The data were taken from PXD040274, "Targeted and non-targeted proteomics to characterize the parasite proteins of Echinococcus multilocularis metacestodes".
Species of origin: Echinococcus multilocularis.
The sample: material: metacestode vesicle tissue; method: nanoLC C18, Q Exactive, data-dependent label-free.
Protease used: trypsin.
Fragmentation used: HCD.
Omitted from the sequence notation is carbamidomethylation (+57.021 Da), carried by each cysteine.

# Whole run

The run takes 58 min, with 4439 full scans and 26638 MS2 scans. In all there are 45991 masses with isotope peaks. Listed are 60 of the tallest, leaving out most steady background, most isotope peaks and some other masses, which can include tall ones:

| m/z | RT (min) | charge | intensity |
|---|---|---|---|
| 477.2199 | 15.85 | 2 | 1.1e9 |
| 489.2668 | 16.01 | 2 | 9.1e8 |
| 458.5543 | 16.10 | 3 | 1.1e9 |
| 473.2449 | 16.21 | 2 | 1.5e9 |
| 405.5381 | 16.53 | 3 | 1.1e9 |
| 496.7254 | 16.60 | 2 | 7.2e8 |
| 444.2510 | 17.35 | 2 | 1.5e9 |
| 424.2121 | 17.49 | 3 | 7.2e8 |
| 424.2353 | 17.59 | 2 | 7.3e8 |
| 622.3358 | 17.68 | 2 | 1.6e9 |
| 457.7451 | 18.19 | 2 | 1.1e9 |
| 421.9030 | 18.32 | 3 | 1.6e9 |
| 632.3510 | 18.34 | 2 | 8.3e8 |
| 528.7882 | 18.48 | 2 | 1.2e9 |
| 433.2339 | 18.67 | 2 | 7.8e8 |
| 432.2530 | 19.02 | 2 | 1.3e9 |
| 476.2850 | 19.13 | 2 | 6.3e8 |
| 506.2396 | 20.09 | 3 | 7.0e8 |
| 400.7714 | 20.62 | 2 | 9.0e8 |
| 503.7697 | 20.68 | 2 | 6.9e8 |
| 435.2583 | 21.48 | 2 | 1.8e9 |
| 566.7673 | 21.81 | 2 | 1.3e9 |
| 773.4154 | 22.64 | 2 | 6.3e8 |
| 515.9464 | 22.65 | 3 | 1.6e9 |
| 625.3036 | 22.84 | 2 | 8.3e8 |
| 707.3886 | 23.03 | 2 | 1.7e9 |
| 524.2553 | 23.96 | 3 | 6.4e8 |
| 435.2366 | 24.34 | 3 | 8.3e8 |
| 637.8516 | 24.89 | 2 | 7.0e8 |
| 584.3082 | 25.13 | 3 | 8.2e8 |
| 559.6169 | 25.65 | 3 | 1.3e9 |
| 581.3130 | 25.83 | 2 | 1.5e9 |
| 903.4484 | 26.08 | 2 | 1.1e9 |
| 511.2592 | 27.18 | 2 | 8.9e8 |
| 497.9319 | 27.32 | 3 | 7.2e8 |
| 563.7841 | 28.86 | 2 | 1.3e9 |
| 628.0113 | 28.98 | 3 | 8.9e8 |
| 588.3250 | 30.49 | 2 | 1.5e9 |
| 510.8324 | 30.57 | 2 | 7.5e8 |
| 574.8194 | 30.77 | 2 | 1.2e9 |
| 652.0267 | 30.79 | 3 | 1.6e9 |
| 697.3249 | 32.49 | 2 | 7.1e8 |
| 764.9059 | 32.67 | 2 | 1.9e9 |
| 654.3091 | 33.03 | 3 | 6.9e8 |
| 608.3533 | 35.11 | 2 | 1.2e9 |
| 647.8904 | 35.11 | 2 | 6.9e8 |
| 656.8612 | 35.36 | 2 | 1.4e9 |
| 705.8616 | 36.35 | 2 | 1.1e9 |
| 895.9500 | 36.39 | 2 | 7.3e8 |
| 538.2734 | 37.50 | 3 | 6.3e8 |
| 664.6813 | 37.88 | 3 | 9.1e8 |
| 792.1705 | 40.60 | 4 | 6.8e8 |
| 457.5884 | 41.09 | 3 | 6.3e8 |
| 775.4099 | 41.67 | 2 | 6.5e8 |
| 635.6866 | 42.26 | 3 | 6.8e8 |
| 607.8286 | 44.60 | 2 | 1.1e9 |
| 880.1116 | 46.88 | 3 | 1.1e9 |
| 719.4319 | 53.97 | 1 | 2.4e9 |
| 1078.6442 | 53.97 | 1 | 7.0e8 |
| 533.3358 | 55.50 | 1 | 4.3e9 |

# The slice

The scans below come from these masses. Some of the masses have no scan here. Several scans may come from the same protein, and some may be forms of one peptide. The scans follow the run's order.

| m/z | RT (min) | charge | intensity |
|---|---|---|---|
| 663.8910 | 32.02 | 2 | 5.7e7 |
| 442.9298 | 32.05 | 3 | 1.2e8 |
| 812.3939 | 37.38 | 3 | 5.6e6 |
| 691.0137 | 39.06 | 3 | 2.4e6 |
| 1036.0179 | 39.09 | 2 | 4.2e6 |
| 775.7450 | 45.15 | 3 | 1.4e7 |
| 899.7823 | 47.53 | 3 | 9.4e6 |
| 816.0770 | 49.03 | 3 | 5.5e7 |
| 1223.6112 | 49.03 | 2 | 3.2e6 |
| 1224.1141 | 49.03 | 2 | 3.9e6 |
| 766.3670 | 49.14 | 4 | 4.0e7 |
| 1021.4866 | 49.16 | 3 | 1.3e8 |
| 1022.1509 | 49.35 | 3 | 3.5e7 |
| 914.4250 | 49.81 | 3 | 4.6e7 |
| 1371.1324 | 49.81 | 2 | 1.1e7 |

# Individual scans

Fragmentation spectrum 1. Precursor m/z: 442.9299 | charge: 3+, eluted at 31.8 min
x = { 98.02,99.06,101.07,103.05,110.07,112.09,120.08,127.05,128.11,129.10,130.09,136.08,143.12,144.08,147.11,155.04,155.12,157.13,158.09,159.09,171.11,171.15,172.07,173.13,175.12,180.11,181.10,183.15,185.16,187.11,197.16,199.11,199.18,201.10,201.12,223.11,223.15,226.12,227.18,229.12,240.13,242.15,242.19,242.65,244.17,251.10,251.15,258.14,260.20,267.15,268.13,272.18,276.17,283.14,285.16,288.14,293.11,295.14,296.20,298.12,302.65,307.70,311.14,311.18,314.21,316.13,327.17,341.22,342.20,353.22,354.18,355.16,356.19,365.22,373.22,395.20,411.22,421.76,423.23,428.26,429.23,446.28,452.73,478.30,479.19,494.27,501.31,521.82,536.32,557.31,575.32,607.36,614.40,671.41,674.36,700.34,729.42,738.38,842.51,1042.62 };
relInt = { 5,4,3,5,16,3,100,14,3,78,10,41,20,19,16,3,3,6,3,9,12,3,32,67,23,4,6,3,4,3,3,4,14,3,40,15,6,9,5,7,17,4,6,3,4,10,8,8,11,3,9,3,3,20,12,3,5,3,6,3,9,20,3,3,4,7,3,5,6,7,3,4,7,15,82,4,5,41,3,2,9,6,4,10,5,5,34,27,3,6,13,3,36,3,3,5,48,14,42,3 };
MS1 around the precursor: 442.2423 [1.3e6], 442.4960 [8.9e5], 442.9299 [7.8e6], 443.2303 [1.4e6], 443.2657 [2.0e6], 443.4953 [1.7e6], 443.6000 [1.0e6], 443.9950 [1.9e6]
Assignments: y3 = 373.22; y6 = 729.42; y7 = 842.51; y7^2 = 421.76; y5 = 614.40; y4 = 501.31; b2 = 172.07; y9^2 = 521.82; y1 = 175.12; y5^2 = 307.70; a2 = 144.08; int. GLS-H2O = 240.13; y6^2 = 365.22; y8^2 = 478.30; int. SILD = 429.23; b3-NH3 = 268.13; int. GLS = 258.14; y3-NH3 = 356.19; int. ILD = 342.20; int. LSI-H2O = 296.20; int. LSI = 314.21; b4-NH3 = 355.16; y3^2 = 187.11; b4-H2O = 354.18; y1-NH3 = 158.09; imm. R-NH3 = 112.09; y9 = 1042.62; y4-NH3^2 = 242.65; b3-H2O = 267.15; y2 = 276.17; b2-NH3 = 155.04
Putative IDs:
1. NGLSILDIKPTR - 99%

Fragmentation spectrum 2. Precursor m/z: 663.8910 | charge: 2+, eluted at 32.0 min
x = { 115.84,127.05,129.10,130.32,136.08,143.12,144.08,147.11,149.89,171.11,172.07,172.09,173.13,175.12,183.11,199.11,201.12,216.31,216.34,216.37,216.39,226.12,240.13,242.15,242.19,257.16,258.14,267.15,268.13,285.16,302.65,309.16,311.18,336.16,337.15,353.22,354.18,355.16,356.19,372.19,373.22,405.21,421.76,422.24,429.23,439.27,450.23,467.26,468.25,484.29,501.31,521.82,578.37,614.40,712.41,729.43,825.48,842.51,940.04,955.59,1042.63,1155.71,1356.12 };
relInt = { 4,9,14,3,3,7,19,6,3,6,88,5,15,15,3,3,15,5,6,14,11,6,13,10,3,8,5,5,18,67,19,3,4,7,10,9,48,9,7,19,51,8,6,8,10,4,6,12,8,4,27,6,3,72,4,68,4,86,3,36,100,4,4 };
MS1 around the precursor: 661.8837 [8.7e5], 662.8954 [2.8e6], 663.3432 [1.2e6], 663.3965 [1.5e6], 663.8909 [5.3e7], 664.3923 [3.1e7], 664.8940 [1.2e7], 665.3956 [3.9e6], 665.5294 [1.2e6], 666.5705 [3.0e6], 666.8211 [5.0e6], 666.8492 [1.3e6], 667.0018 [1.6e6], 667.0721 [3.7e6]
The same neutral mass as scan 1, in a different charge state and at about the same time. The peaks in common include scan 1's y3, y4, y5, y6, y7, y7^2, y9 and y9^2.
Assignments: y9 = 1042.63; b2 = 172.07; y7 = 842.51; y5 = 614.40; y6 = 729.43; b3 = 285.16; y3 = 373.22; b4-H2O = 354.18; y8 = 955.59; y4 = 501.31; a2 = 144.08; b4 = 372.19; b3-NH3 = 268.13; y1 = 175.12; int. LS = 201.12; int. LS-CO = 173.13; int. GLS-H2O = 240.13; b5-H2O = 467.26; int. SILD = 429.23; b4-NH3 = 355.16; a3 = 257.16; y3-NH3 = 356.19; int. GL-CO = 143.12; int. GL = 171.11; y9^2 = 521.82; y7^2 = 421.76; b3-H2O = 267.15; int. GLS = 258.14; y10 = 1155.71; y7-NH3 = 825.48; y4-NH3 = 484.29; y6-NH3 = 712.41; int. PT = 199.11; int. LS-H2O = 183.11; int. IK = 242.19
Putative IDs:
1. NGLSILDIKPTR - 99%

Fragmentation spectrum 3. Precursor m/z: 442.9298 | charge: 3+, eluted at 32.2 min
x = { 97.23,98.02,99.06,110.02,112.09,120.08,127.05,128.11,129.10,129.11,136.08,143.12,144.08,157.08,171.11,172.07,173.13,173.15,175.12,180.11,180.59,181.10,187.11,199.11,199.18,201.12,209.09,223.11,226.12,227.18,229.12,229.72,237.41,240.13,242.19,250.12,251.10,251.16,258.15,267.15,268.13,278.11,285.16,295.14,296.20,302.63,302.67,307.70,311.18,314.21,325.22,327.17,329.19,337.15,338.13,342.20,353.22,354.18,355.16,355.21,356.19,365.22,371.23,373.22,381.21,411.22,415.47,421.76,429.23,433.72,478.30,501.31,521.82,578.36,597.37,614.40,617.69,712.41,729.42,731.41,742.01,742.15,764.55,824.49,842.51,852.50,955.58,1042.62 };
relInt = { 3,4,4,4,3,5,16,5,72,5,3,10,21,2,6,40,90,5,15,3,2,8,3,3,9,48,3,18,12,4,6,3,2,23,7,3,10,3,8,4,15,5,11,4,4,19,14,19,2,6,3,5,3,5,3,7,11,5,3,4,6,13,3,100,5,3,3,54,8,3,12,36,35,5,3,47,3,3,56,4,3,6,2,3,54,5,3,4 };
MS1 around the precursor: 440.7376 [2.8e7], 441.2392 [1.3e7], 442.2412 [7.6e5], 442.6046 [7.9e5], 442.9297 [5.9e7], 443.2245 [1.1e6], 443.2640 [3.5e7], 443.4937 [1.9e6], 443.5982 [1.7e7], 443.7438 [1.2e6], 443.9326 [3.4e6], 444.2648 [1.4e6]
Same neutral mass as scan 2, in a different charge state and at about the same time. Shared peaks include that scan's y3, y4, y5, y6, y7, y7^2, y9 and y9^2.
Assignments: y3 = 373.22; int. LS-CO = 173.13; y6 = 729.42; y7 = 842.51; y7^2 = 421.76; int. LS = 201.12; y5 = 614.40; b2 = 172.07; y4 = 501.31; y9^2 = 521.82; int. GLS-H2O = 240.13; a2 = 144.08; y5^2 = 307.70; y1 = 175.12; b3-NH3 = 268.13; y6^2 = 365.22; y8^2 = 478.30; b3 = 285.16; int. GL-CO = 143.12; int. IL-CO = 199.18; int. SILD = 429.23; int. PT-H2O = 181.10; int. GLS = 258.15; int. ILD = 342.20; int. IK = 242.19; int. LSI = 314.21; int. LD = 229.12; int. GL = 171.11; y3-NH3 = 356.19; imm. R = 129.11; b4-H2O = 354.18; y10^2 = 578.36; int. LSI-H2O = 296.20; y9 = 1042.62; int. IL = 227.18; b3-H2O = 267.15; y3-H2O = 355.21; b4-NH3 = 355.16; imm. R-NH3 = 112.09; y4^2 = 251.16; y3^2 = 187.11; y5-NH3 = 597.37; int. PT = 199.11
Putative IDs:
1. NGLSILDIKPTR - 99%

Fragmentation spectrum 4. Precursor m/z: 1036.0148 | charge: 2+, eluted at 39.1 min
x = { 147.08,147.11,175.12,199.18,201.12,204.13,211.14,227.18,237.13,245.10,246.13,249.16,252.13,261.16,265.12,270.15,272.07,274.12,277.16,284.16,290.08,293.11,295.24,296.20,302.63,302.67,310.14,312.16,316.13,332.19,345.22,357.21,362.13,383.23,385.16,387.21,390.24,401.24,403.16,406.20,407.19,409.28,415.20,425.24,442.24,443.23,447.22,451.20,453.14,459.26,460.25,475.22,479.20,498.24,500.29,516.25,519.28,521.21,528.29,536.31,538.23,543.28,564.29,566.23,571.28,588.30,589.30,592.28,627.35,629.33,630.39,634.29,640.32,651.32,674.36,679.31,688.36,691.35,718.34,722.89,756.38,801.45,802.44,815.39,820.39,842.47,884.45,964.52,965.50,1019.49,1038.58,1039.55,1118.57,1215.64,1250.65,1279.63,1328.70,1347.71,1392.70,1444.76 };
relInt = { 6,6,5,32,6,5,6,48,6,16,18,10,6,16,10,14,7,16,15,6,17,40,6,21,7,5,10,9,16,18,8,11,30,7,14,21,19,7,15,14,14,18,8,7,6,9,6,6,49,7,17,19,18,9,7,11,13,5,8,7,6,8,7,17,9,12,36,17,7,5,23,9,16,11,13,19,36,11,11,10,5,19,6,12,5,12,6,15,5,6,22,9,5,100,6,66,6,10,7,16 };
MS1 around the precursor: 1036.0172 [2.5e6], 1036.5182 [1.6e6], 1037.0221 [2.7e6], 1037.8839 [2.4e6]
Assignments: y12-CH4SO = 1215.64; y12 = 1279.63; int. YEC = 453.14; b2 = 227.18; y7 = 688.36; y6 = 589.30; a2 = 199.18; b3 = 390.24; y8 = 801.45; b5 = 679.31; int. PM(+15.99)AY = 479.20; y4 = 332.19; int. LYEC = 566.23; int. PM(+15.99)AYI = 592.28; y5 = 460.25; y12^2 = 640.32; y3 = 261.16; int. PM(+15.99)A = 316.13; int. ECI = 403.16; y9 = 964.52; int. LYE = 406.20; int. ECI-H2O = 385.16; b4 = 519.28; int. PM(+15.99)AYIV = 691.35; a5 = 651.32; y5-NH3 = 443.23; y6-H2O = 571.28; y13 = 1392.70; y1 = 147.11; y2 = 204.13
Putative IDs:
1. LLYECIPM(+15.99)AYIVEQAGGK - 99%

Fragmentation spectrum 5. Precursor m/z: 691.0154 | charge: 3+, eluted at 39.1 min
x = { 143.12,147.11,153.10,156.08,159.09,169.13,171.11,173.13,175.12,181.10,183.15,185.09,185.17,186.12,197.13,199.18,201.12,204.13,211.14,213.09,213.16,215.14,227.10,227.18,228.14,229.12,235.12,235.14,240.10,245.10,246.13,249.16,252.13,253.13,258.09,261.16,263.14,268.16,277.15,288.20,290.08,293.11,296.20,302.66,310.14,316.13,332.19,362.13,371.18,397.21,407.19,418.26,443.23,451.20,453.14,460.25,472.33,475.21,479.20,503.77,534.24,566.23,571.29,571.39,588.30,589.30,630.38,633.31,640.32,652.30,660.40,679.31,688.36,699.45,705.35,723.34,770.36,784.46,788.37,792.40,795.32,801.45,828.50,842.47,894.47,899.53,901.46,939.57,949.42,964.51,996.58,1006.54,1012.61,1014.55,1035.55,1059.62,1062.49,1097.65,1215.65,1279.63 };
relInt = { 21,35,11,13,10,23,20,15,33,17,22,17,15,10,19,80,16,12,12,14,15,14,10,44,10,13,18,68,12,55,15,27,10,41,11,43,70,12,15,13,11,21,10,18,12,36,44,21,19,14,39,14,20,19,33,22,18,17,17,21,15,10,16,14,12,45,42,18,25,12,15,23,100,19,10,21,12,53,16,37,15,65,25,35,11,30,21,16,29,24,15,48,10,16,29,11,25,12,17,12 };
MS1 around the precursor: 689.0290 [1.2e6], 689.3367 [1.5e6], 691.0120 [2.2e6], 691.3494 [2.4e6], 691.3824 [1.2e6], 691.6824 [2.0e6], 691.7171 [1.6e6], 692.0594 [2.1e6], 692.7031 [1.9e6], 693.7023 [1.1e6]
The same neutral mass as scan 4, in a different charge state and at about the same time. Recurring here: that scan's y4, y5, y6, y7, y8, y9, y12 and y12^2.
Assignments: y7 = 688.36; a2 = 199.18; y8 = 801.45; y6 = 589.30; y4 = 332.19; b2 = 227.18; y3 = 261.16; b6 = 792.40; int. PM(+15.99)A = 316.13; y1 = 147.11; int. YEC = 453.14; y10 = 1035.55; y12^2 = 640.32; y9 = 964.51; b5 = 679.31; y5 = 460.25; y5-NH3 = 443.23; int. CIP = 371.18; int. PM(+15.99)AY = 479.20; y6-H2O = 571.29; y2 = 204.13; y12 = 1279.63; int. LYEC = 566.23; y2-H2O = 186.12
Putative IDs:
1. LLYECIPM(+15.99)AYIVEQAGGK - 99%

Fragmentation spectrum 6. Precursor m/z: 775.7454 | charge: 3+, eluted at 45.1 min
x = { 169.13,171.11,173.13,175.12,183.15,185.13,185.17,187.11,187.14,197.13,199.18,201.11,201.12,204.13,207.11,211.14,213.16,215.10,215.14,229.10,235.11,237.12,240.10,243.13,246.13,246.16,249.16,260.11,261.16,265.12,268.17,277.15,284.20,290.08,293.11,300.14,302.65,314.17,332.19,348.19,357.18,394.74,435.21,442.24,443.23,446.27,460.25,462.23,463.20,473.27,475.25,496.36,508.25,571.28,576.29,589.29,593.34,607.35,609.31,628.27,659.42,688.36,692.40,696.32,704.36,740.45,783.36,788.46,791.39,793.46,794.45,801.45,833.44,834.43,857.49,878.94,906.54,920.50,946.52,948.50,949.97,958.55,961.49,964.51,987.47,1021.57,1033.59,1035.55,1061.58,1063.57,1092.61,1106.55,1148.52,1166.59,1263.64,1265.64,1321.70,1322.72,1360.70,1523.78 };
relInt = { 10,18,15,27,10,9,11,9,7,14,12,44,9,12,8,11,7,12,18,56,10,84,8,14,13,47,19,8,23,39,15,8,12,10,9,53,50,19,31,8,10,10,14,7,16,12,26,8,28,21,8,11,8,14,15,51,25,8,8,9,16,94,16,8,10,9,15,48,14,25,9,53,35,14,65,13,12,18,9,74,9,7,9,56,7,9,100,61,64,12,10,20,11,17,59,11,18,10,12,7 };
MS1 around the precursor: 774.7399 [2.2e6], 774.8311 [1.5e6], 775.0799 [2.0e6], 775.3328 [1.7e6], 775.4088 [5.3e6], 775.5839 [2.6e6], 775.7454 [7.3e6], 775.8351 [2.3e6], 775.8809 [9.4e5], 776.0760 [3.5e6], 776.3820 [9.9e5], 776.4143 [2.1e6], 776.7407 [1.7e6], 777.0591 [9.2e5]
Assignments: a8 = 1033.59; y7 = 688.36; b7 = 948.50; b8 = 1061.58; y10 = 1035.55; y12 = 1263.64; y9 = 964.51; y8 = 801.45; int. PMA = 300.14; y6 = 589.29; b6 = 788.46; y4 = 332.19; int. PMAY = 463.20; y5 = 460.25; y3 = 261.16; a7 = 920.50; y11 = 1166.59; b5 = 659.42; y5-NH3 = 443.23; int. PMAYI = 576.29; y6-H2O = 571.28; y2 = 204.13; b4 = 496.36; int. VEQ = 357.18; b6^2 = 394.74; y2-NH3 = 187.11; int. AYI = 348.19; b12 = 1523.78
Putative IDs:
1. LRLLYECIPMAYIVEQAGGK isolated at M+1 - 99%

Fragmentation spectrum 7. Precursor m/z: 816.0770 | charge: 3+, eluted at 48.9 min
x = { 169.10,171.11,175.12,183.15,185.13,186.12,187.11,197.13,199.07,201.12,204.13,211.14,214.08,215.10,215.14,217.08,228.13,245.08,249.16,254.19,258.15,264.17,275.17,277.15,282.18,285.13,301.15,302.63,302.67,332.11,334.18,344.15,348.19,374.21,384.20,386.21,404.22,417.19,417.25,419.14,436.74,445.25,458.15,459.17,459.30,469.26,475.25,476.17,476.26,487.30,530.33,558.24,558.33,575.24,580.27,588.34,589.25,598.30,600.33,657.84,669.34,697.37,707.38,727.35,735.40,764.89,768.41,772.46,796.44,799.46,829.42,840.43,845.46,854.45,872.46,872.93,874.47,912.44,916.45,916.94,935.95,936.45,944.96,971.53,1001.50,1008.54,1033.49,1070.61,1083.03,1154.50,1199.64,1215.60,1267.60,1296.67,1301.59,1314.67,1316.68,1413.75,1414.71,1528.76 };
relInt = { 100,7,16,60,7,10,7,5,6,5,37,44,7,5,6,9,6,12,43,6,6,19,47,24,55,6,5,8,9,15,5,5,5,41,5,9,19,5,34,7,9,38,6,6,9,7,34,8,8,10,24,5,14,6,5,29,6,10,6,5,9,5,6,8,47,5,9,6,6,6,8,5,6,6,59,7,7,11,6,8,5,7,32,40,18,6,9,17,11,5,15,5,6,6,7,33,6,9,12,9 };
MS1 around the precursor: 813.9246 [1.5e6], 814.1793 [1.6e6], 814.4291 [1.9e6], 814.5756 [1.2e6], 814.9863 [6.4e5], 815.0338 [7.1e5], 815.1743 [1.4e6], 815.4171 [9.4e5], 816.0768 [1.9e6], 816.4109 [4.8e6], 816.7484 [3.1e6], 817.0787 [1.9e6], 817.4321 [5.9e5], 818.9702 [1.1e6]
Assignments: b2 = 169.10; int. PI-CO = 183.15; y8 = 872.46; b3 = 282.18; y3 = 275.17; y7 = 735.40; int. PI = 211.14; int. IY-CO = 249.16; int. PIY = 374.21; y9 = 971.53; b4 = 445.25; y2 = 204.13; a4 = 417.25; y5 = 475.25; y12 = 1314.67; y18^2 = 944.96; y6 = 588.34; int. IY = 277.15; a5 = 530.33; b3-H2O = 264.17; y4 = 404.22; y19^2 = 1001.50; y10 = 1070.61; y11 = 1199.64; int. SED = 332.11; b5 = 558.33; int. ED = 245.08; y20^2 = 1083.03; y2-H2O = 186.12; int. PIYL = 487.30; b10 = 1033.49; y13 = 1413.75; int. SE = 217.08; y14 = 1528.76; y8^2 = 436.74; y4-H2O = 386.21; y15^2 = 829.42; int. SSED = 419.14; int. HFLA = 469.26; y16^2 = 872.93; int. LA = 185.13; y18-NH3^2 = 936.45; int. LG = 171.11; y2-NH3 = 187.11; y8-H2O = 854.45; y11^2 = 600.33; y3-NH3 = 258.15; int. SE-H2O = 199.07; int. HF = 285.13; a3 = 254.19; int. EDVD = 459.17; y13^2 = 707.38; y12-H2O = 1296.67; y17^2 = 916.45; y14^2 = 764.89; int. YLG = 334.18; int. EDV = 344.15; y18-H2O^2 = 935.95; int. DV = 215.10; y12^2 = 657.84; int. VHF = 384.20
Putative IDs:
1. APIYLGSSEDVDEVVHFLAEAGK - 99%

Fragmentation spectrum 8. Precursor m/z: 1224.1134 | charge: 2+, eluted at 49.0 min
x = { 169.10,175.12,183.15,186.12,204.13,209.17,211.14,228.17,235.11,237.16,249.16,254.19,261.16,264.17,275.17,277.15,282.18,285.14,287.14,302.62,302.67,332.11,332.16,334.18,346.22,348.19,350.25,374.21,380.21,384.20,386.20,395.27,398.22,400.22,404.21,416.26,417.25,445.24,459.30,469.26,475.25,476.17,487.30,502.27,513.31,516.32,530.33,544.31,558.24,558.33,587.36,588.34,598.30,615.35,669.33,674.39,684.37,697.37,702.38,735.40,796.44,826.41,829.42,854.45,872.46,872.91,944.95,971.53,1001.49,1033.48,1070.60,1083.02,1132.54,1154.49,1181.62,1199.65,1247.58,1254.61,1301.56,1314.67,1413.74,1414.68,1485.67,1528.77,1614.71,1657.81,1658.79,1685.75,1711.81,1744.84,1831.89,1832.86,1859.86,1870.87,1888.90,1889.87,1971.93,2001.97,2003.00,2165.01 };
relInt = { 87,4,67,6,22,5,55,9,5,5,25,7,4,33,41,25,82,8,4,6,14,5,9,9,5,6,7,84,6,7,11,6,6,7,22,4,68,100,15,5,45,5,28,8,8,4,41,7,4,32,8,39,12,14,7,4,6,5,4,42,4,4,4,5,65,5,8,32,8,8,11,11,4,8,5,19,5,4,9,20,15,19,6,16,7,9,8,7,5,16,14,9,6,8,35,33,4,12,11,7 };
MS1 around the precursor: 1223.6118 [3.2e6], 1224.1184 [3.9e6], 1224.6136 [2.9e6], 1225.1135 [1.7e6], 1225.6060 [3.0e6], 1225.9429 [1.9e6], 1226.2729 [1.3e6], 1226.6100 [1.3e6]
Assignments: b4 = 445.24; b2 = 169.10; int. PIY = 374.21; b3 = 282.18; a4 = 417.25; int. PI-CO = 183.15; y8 = 872.46; int. PI = 211.14; y5 = 475.25; y7 = 735.40; y3 = 275.17; a5 = 530.33; y6 = 588.34; y18 = 1888.90; b3-H2O = 264.17; y9 = 971.53; b5 = 558.33; int. IY = 277.15; int. IY-CO = 249.16; y2 = 204.13; y4 = 404.21; y12 = 1314.67; y11 = 1199.65; y14 = 1528.77; y16 = 1744.84; y13 = 1413.74; y17 = 1831.89; b6 = 615.35; y19 = 2001.97; y10 = 1070.60; y4-H2O = 386.20; y20^2 = 1083.02; y15 = 1657.81; int. YLG = 334.18; y19^2 = 1001.49; a6 = 587.36; b10 = 1033.48; y18^2 = 944.95; y18-H2O = 1870.87; int. HF = 285.14; int. PIYLG = 544.31; a3 = 254.19; y20 = 2165.01; int. VHF = 384.20; int. HFL = 398.22; b7-H2O = 684.37; y2-H2O = 186.12; y11-H2O = 1181.62; b16 = 1711.81; y16^2 = 872.91; y8-H2O = 854.45; int. HFLA = 469.26; b12 = 1247.58; b11 = 1132.54; b7 = 702.38; y15^2 = 829.42; a7 = 674.39; int. FL = 261.16
Putative IDs:
1. APIYLGSSEDVDEVVHFLAEAGK isolated at M+1 - 99%

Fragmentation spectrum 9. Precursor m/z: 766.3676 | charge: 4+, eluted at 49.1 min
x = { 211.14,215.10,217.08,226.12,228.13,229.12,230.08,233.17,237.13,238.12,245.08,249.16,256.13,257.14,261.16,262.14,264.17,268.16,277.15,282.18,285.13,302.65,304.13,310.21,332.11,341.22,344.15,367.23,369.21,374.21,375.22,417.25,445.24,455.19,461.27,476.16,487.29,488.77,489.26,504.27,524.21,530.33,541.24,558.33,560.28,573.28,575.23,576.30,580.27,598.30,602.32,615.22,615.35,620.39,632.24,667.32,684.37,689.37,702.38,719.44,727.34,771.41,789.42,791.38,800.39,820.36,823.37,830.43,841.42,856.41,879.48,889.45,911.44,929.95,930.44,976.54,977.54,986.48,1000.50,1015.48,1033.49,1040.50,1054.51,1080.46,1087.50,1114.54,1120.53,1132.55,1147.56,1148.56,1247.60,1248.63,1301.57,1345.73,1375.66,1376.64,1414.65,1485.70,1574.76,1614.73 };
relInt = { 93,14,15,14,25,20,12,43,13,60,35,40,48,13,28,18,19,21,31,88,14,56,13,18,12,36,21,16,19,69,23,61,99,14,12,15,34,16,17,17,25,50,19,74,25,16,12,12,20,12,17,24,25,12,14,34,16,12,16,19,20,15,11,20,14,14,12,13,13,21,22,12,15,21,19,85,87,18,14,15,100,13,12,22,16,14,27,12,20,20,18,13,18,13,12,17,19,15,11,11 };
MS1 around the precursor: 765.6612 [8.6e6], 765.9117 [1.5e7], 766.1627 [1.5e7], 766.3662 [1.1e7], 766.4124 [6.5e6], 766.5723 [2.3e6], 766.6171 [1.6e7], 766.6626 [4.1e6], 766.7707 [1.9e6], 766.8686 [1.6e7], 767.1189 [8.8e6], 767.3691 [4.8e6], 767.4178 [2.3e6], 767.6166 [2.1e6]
Compared with scan 7, the neutral mass is about 616.23 Da heavier. The peaks in common include that scan's b3, b4, b5 and b10. Shifted by that mass, divided by the ion's charge: scan 7's y2 to 820.36 (y8 here), y13^2 to 1015.48 (y19^2 here).
Assignments: b10 = 1033.49; b4 = 445.24; b3 = 282.18; b5 = 558.33; int. PIY = 374.21; a4 = 417.25; a5 = 530.33; int. PIYL = 487.29; y13-H2O^2 = 667.32; b6 = 615.35; b16^2 = 856.41; int. EDV = 344.15; b17^2 = 929.95; b3-H2O = 264.17; b12 = 1247.60; b18^2 = 986.48; b13 = 1376.64; b7 = 702.38; b7-H2O = 684.37; y19^2 = 1015.48; b8-H2O = 771.41; b11-H2O = 1114.54; y8 = 820.36; int. SED = 332.11; b11 = 1132.55; b15 = 1574.76; b8 = 789.42
Putative IDs:
1. APIYLGSSEDVDEVVHFLAEAGKGDNCVA - 98%

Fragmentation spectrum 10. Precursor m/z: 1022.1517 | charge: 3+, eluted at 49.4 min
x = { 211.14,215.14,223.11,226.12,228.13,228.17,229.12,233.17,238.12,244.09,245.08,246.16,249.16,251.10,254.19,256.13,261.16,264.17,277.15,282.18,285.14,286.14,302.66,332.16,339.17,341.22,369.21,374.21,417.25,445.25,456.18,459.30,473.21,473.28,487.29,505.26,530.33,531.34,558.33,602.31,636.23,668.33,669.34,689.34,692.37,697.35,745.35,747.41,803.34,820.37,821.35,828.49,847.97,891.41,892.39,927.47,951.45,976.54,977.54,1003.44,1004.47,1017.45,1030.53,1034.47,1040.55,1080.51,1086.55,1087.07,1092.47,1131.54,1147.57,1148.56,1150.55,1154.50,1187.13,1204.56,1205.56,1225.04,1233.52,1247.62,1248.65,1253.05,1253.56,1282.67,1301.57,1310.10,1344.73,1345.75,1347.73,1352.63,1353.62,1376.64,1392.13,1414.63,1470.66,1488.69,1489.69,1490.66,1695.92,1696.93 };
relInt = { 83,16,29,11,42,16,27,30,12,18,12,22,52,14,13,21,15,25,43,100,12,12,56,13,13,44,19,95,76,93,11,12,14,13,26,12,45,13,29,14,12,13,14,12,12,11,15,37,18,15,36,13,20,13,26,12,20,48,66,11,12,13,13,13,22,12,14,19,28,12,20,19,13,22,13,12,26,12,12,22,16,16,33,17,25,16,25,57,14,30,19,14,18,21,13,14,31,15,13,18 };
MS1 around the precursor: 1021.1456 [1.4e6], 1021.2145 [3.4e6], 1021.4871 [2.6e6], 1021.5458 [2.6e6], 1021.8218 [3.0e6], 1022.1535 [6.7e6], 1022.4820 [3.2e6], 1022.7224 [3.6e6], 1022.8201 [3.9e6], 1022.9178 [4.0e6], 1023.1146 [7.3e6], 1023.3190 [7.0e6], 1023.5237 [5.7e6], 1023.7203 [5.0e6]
Assignments: b3 = 282.18; int. PIY = 374.21; b4 = 445.25; a4 = 417.25; y8 = 821.35; y24^2 = 1253.56; y14 = 1489.69; y13 = 1352.63; b5 = 558.33; y11 = 1092.47; y9 = 892.39; int. PIYL = 487.29; y12 = 1205.56; b3-H2O = 264.17; y25-NH3^2 = 1301.57; y8-H2O = 803.34; y25^2 = 1310.10; y14^2 = 745.35; b13 = 1376.64; b22^2 = 1150.55; a3 = 254.19; y6 = 636.23; y23^2 = 1225.04
Putative IDs:
1. APIYLGSSEDVDEVVHFLAEAGKGDN(+0.98)CVA isolated at M+1 - 90%

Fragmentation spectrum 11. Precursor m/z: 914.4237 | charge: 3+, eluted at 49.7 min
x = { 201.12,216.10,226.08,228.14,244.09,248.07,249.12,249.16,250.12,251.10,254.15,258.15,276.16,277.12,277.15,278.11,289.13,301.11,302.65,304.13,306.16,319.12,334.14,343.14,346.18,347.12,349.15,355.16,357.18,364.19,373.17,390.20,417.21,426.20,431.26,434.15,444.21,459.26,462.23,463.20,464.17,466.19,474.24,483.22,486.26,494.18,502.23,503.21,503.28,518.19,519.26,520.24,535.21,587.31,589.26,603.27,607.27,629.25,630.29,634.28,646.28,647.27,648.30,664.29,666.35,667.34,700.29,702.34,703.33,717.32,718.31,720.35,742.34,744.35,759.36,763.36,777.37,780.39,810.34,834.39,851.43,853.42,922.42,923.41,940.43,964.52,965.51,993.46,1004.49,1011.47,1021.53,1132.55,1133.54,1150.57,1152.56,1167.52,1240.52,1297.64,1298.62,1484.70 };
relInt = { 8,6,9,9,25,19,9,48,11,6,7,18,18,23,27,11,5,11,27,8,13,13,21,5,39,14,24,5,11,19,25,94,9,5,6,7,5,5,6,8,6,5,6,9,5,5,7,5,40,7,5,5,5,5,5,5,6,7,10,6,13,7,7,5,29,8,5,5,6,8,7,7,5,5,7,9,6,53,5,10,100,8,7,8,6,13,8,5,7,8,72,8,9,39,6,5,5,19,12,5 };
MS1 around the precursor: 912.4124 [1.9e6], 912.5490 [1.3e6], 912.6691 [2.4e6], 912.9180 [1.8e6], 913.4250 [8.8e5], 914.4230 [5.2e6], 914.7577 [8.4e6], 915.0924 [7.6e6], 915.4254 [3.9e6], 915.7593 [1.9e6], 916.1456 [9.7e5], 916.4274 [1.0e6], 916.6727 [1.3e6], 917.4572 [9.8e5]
Assignments: y7 = 851.43; y3 = 390.20; y9 = 1021.53; y6 = 780.39; a2 = 249.16; y4 = 503.28; b3-H2O = 346.18; y10 = 1150.57; y5 = 666.35; b2 = 277.15; int. NE = 244.09; y3-NH3 = 373.17; int. ANY = 349.15; int. FE = 277.12; int. FEG = 334.14; b3 = 364.19; int. SC = 248.07; y11 = 1297.64; y2 = 276.16; y2-H2O = 258.15; int. CW = 347.12; int. CW-CO = 319.12; y8 = 964.52; int. NY = 278.11; int. NEG = 301.11; int. NY-CO = 250.12; int. INE = 357.18; y7-NH3 = 834.39; y7-H2O^2 = 417.21; int. NE-H2O = 226.08; int. FE-CO = 249.12; y6-NH3 = 763.36; y10-NH3 = 1133.54; int. IN = 228.14; int. WFE = 463.20; y10-H2O = 1132.55; b9 = 1011.47; b8-NH3 = 923.41; int. SI = 201.12; int. SCW = 434.15; b7-H2O = 759.36; b6 = 720.35; y9-NH3 = 1004.49; b8-H2O = 922.42; int. YS = 251.10; b7 = 777.37; int. IANY = 462.23; b6-NH3 = 703.33; b8 = 940.43; y8-NH3^2 = 474.24; int. NE-CO = 216.10; b4-H2O = 459.26; b9-H2O = 993.46; y4-NH3 = 486.26; int. CWF = 494.18; int. YINE = 520.24; b11-H2O = 1240.52; int. SINE = 444.21; b6-H2O = 702.34
Putative IDs:
1. IYSINEGYASCWFEGIANYINEK - 99%

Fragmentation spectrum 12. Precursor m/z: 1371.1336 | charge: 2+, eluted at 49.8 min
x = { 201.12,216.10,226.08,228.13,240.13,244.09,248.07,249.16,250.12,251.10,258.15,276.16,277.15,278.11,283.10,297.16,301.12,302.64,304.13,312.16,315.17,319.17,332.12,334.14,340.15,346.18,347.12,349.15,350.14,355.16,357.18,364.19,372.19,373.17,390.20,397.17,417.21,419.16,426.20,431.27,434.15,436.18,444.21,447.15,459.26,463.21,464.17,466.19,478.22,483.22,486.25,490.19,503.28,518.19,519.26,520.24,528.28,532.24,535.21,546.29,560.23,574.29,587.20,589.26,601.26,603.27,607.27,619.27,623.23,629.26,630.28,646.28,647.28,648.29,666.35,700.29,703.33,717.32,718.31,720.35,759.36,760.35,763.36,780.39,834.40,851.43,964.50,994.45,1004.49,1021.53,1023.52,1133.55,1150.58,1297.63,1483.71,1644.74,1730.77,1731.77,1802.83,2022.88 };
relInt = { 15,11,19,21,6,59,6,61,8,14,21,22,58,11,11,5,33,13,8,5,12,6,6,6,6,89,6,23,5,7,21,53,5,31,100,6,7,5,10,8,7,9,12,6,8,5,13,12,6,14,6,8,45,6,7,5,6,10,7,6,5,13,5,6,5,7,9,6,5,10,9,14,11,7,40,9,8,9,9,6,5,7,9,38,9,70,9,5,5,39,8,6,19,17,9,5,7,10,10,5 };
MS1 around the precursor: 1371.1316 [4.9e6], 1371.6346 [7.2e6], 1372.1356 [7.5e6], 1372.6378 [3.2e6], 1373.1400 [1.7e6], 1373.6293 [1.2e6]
The same neutral mass as scan 11, in a different charge state and at about the same time. Shared peaks include that scan's y3, y4, y5, y6, y7, y9, y10 and y11.
Assignments: y3 = 390.20; b3-H2O = 346.18; y7 = 851.43; a2 = 249.16; int. NE = 244.09; b2 = 277.15; b3 = 364.19; y4 = 503.28; y5 = 666.35; y9 = 1021.53; y6 = 780.39; int. NEG = 301.12; y3-NH3 = 373.17; int. ANY = 349.15; y2 = 276.16; y2-H2O = 258.15; int. IN = 228.13; int. INE = 357.18; y10 = 1150.58; int. NE-H2O = 226.08; y11 = 1297.63; int. SI = 201.12; int. YS = 251.10; b5-NH3 = 574.29; int. SINE = 444.21; int. SIN = 315.17; int. NEG-H2O = 283.10; int. NY = 278.11; int. NE-CO = 216.10; y7-NH3 = 834.40; y6-NH3 = 763.36; b6-NH3 = 703.33; int. NY-CO = 250.12; b4-H2O = 459.26; b7-NH3 = 760.35; int. SCW = 434.15; y4-NH3 = 486.25; int. SC = 248.07; y10-NH3 = 1133.55; int. FEG = 334.14; int. CW = 347.12; b7-H2O = 759.36; int. SIN-H2O = 297.16; int. YINE = 520.24; y3-H2O = 372.19; b9-NH3 = 994.45
Putative IDs:
1. IYSINEGYASCWFEGIANYINEK - 99%

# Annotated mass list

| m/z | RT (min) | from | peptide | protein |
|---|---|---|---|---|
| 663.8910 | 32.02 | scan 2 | NGLSILDIKPTR | Fructose-1,6-bisphosphatase isozyme 2 (A0A087W2S3) |
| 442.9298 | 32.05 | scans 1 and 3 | NGLSILDIKPTR | Fructose-1,6-bisphosphatase isozyme 2 (A0A087W2S3) |
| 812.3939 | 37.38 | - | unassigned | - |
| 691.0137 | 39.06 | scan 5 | LLYECIPM(+15.99)AYIVEQAGGK | Fructose-1,6-bisphosphatase isozyme 2 (A0A087W2S3) |
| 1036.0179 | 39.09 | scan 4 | LLYECIPM(+15.99)AYIVEQAGGK | Fructose-1,6-bisphosphatase isozyme 2 (A0A087W2S3) |
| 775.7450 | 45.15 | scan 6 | LRLLYECIPMAYIVEQAGGK isolated at M+1 | Fructose-1,6-bisphosphatase isozyme 2 (A0A087W2S3) |
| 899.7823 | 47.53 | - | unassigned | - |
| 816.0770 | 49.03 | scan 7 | APIYLGSSEDVDEVVHFLAEAGK | Fructose-1,6-bisphosphatase isozyme 2 (A0A087W2S3) |
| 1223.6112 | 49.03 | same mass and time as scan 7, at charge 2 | APIYLGSSEDVDEVVHFLAEAGK | Fructose-1,6-bisphosphatase isozyme 2 (A0A087W2S3) |
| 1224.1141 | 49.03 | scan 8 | APIYLGSSEDVDEVVHFLAEAGK isolated at M+1 | Fructose-1,6-bisphosphatase isozyme 2 (A0A087W2S3) |
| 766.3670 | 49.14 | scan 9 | APIYLGSSEDVDEVVHFLAEAGKGDNCVA | Fructose-1,6-bisphosphatase isozyme 2 (A0A087W2S3) |
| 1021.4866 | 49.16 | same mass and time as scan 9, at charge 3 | APIYLGSSEDVDEVVHFLAEAGKGDNCVA | Fructose-1,6-bisphosphatase isozyme 2 (A0A087W2S3) |
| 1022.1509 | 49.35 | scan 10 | APIYLGSSEDVDEVVHFLAEAGKGDN(+0.98)CVA isolated at M+1 | Fructose-1,6-bisphosphatase isozyme 2 (A0A087W2S3) |
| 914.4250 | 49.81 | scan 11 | IYSINEGYASCWFEGIANYINEK | Fructose-1,6-bisphosphatase isozyme 2 (A0A087W2S3) |
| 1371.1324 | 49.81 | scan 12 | IYSINEGYASCWFEGIANYINEK | Fructose-1,6-bisphosphatase isozyme 2 (A0A087W2S3) |

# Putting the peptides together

- Scans 1, 2, 3, 4, 5, 6, 7, 8, 9, 10, 11 and 12: 6 peptides of Fructose-1,6-bisphosphatase isozyme 2 (EmuJ_000261600, A0A087W2S3). These scans cover residues 232-254, 298-317, 322-333 and 338-366 of its 366 residues.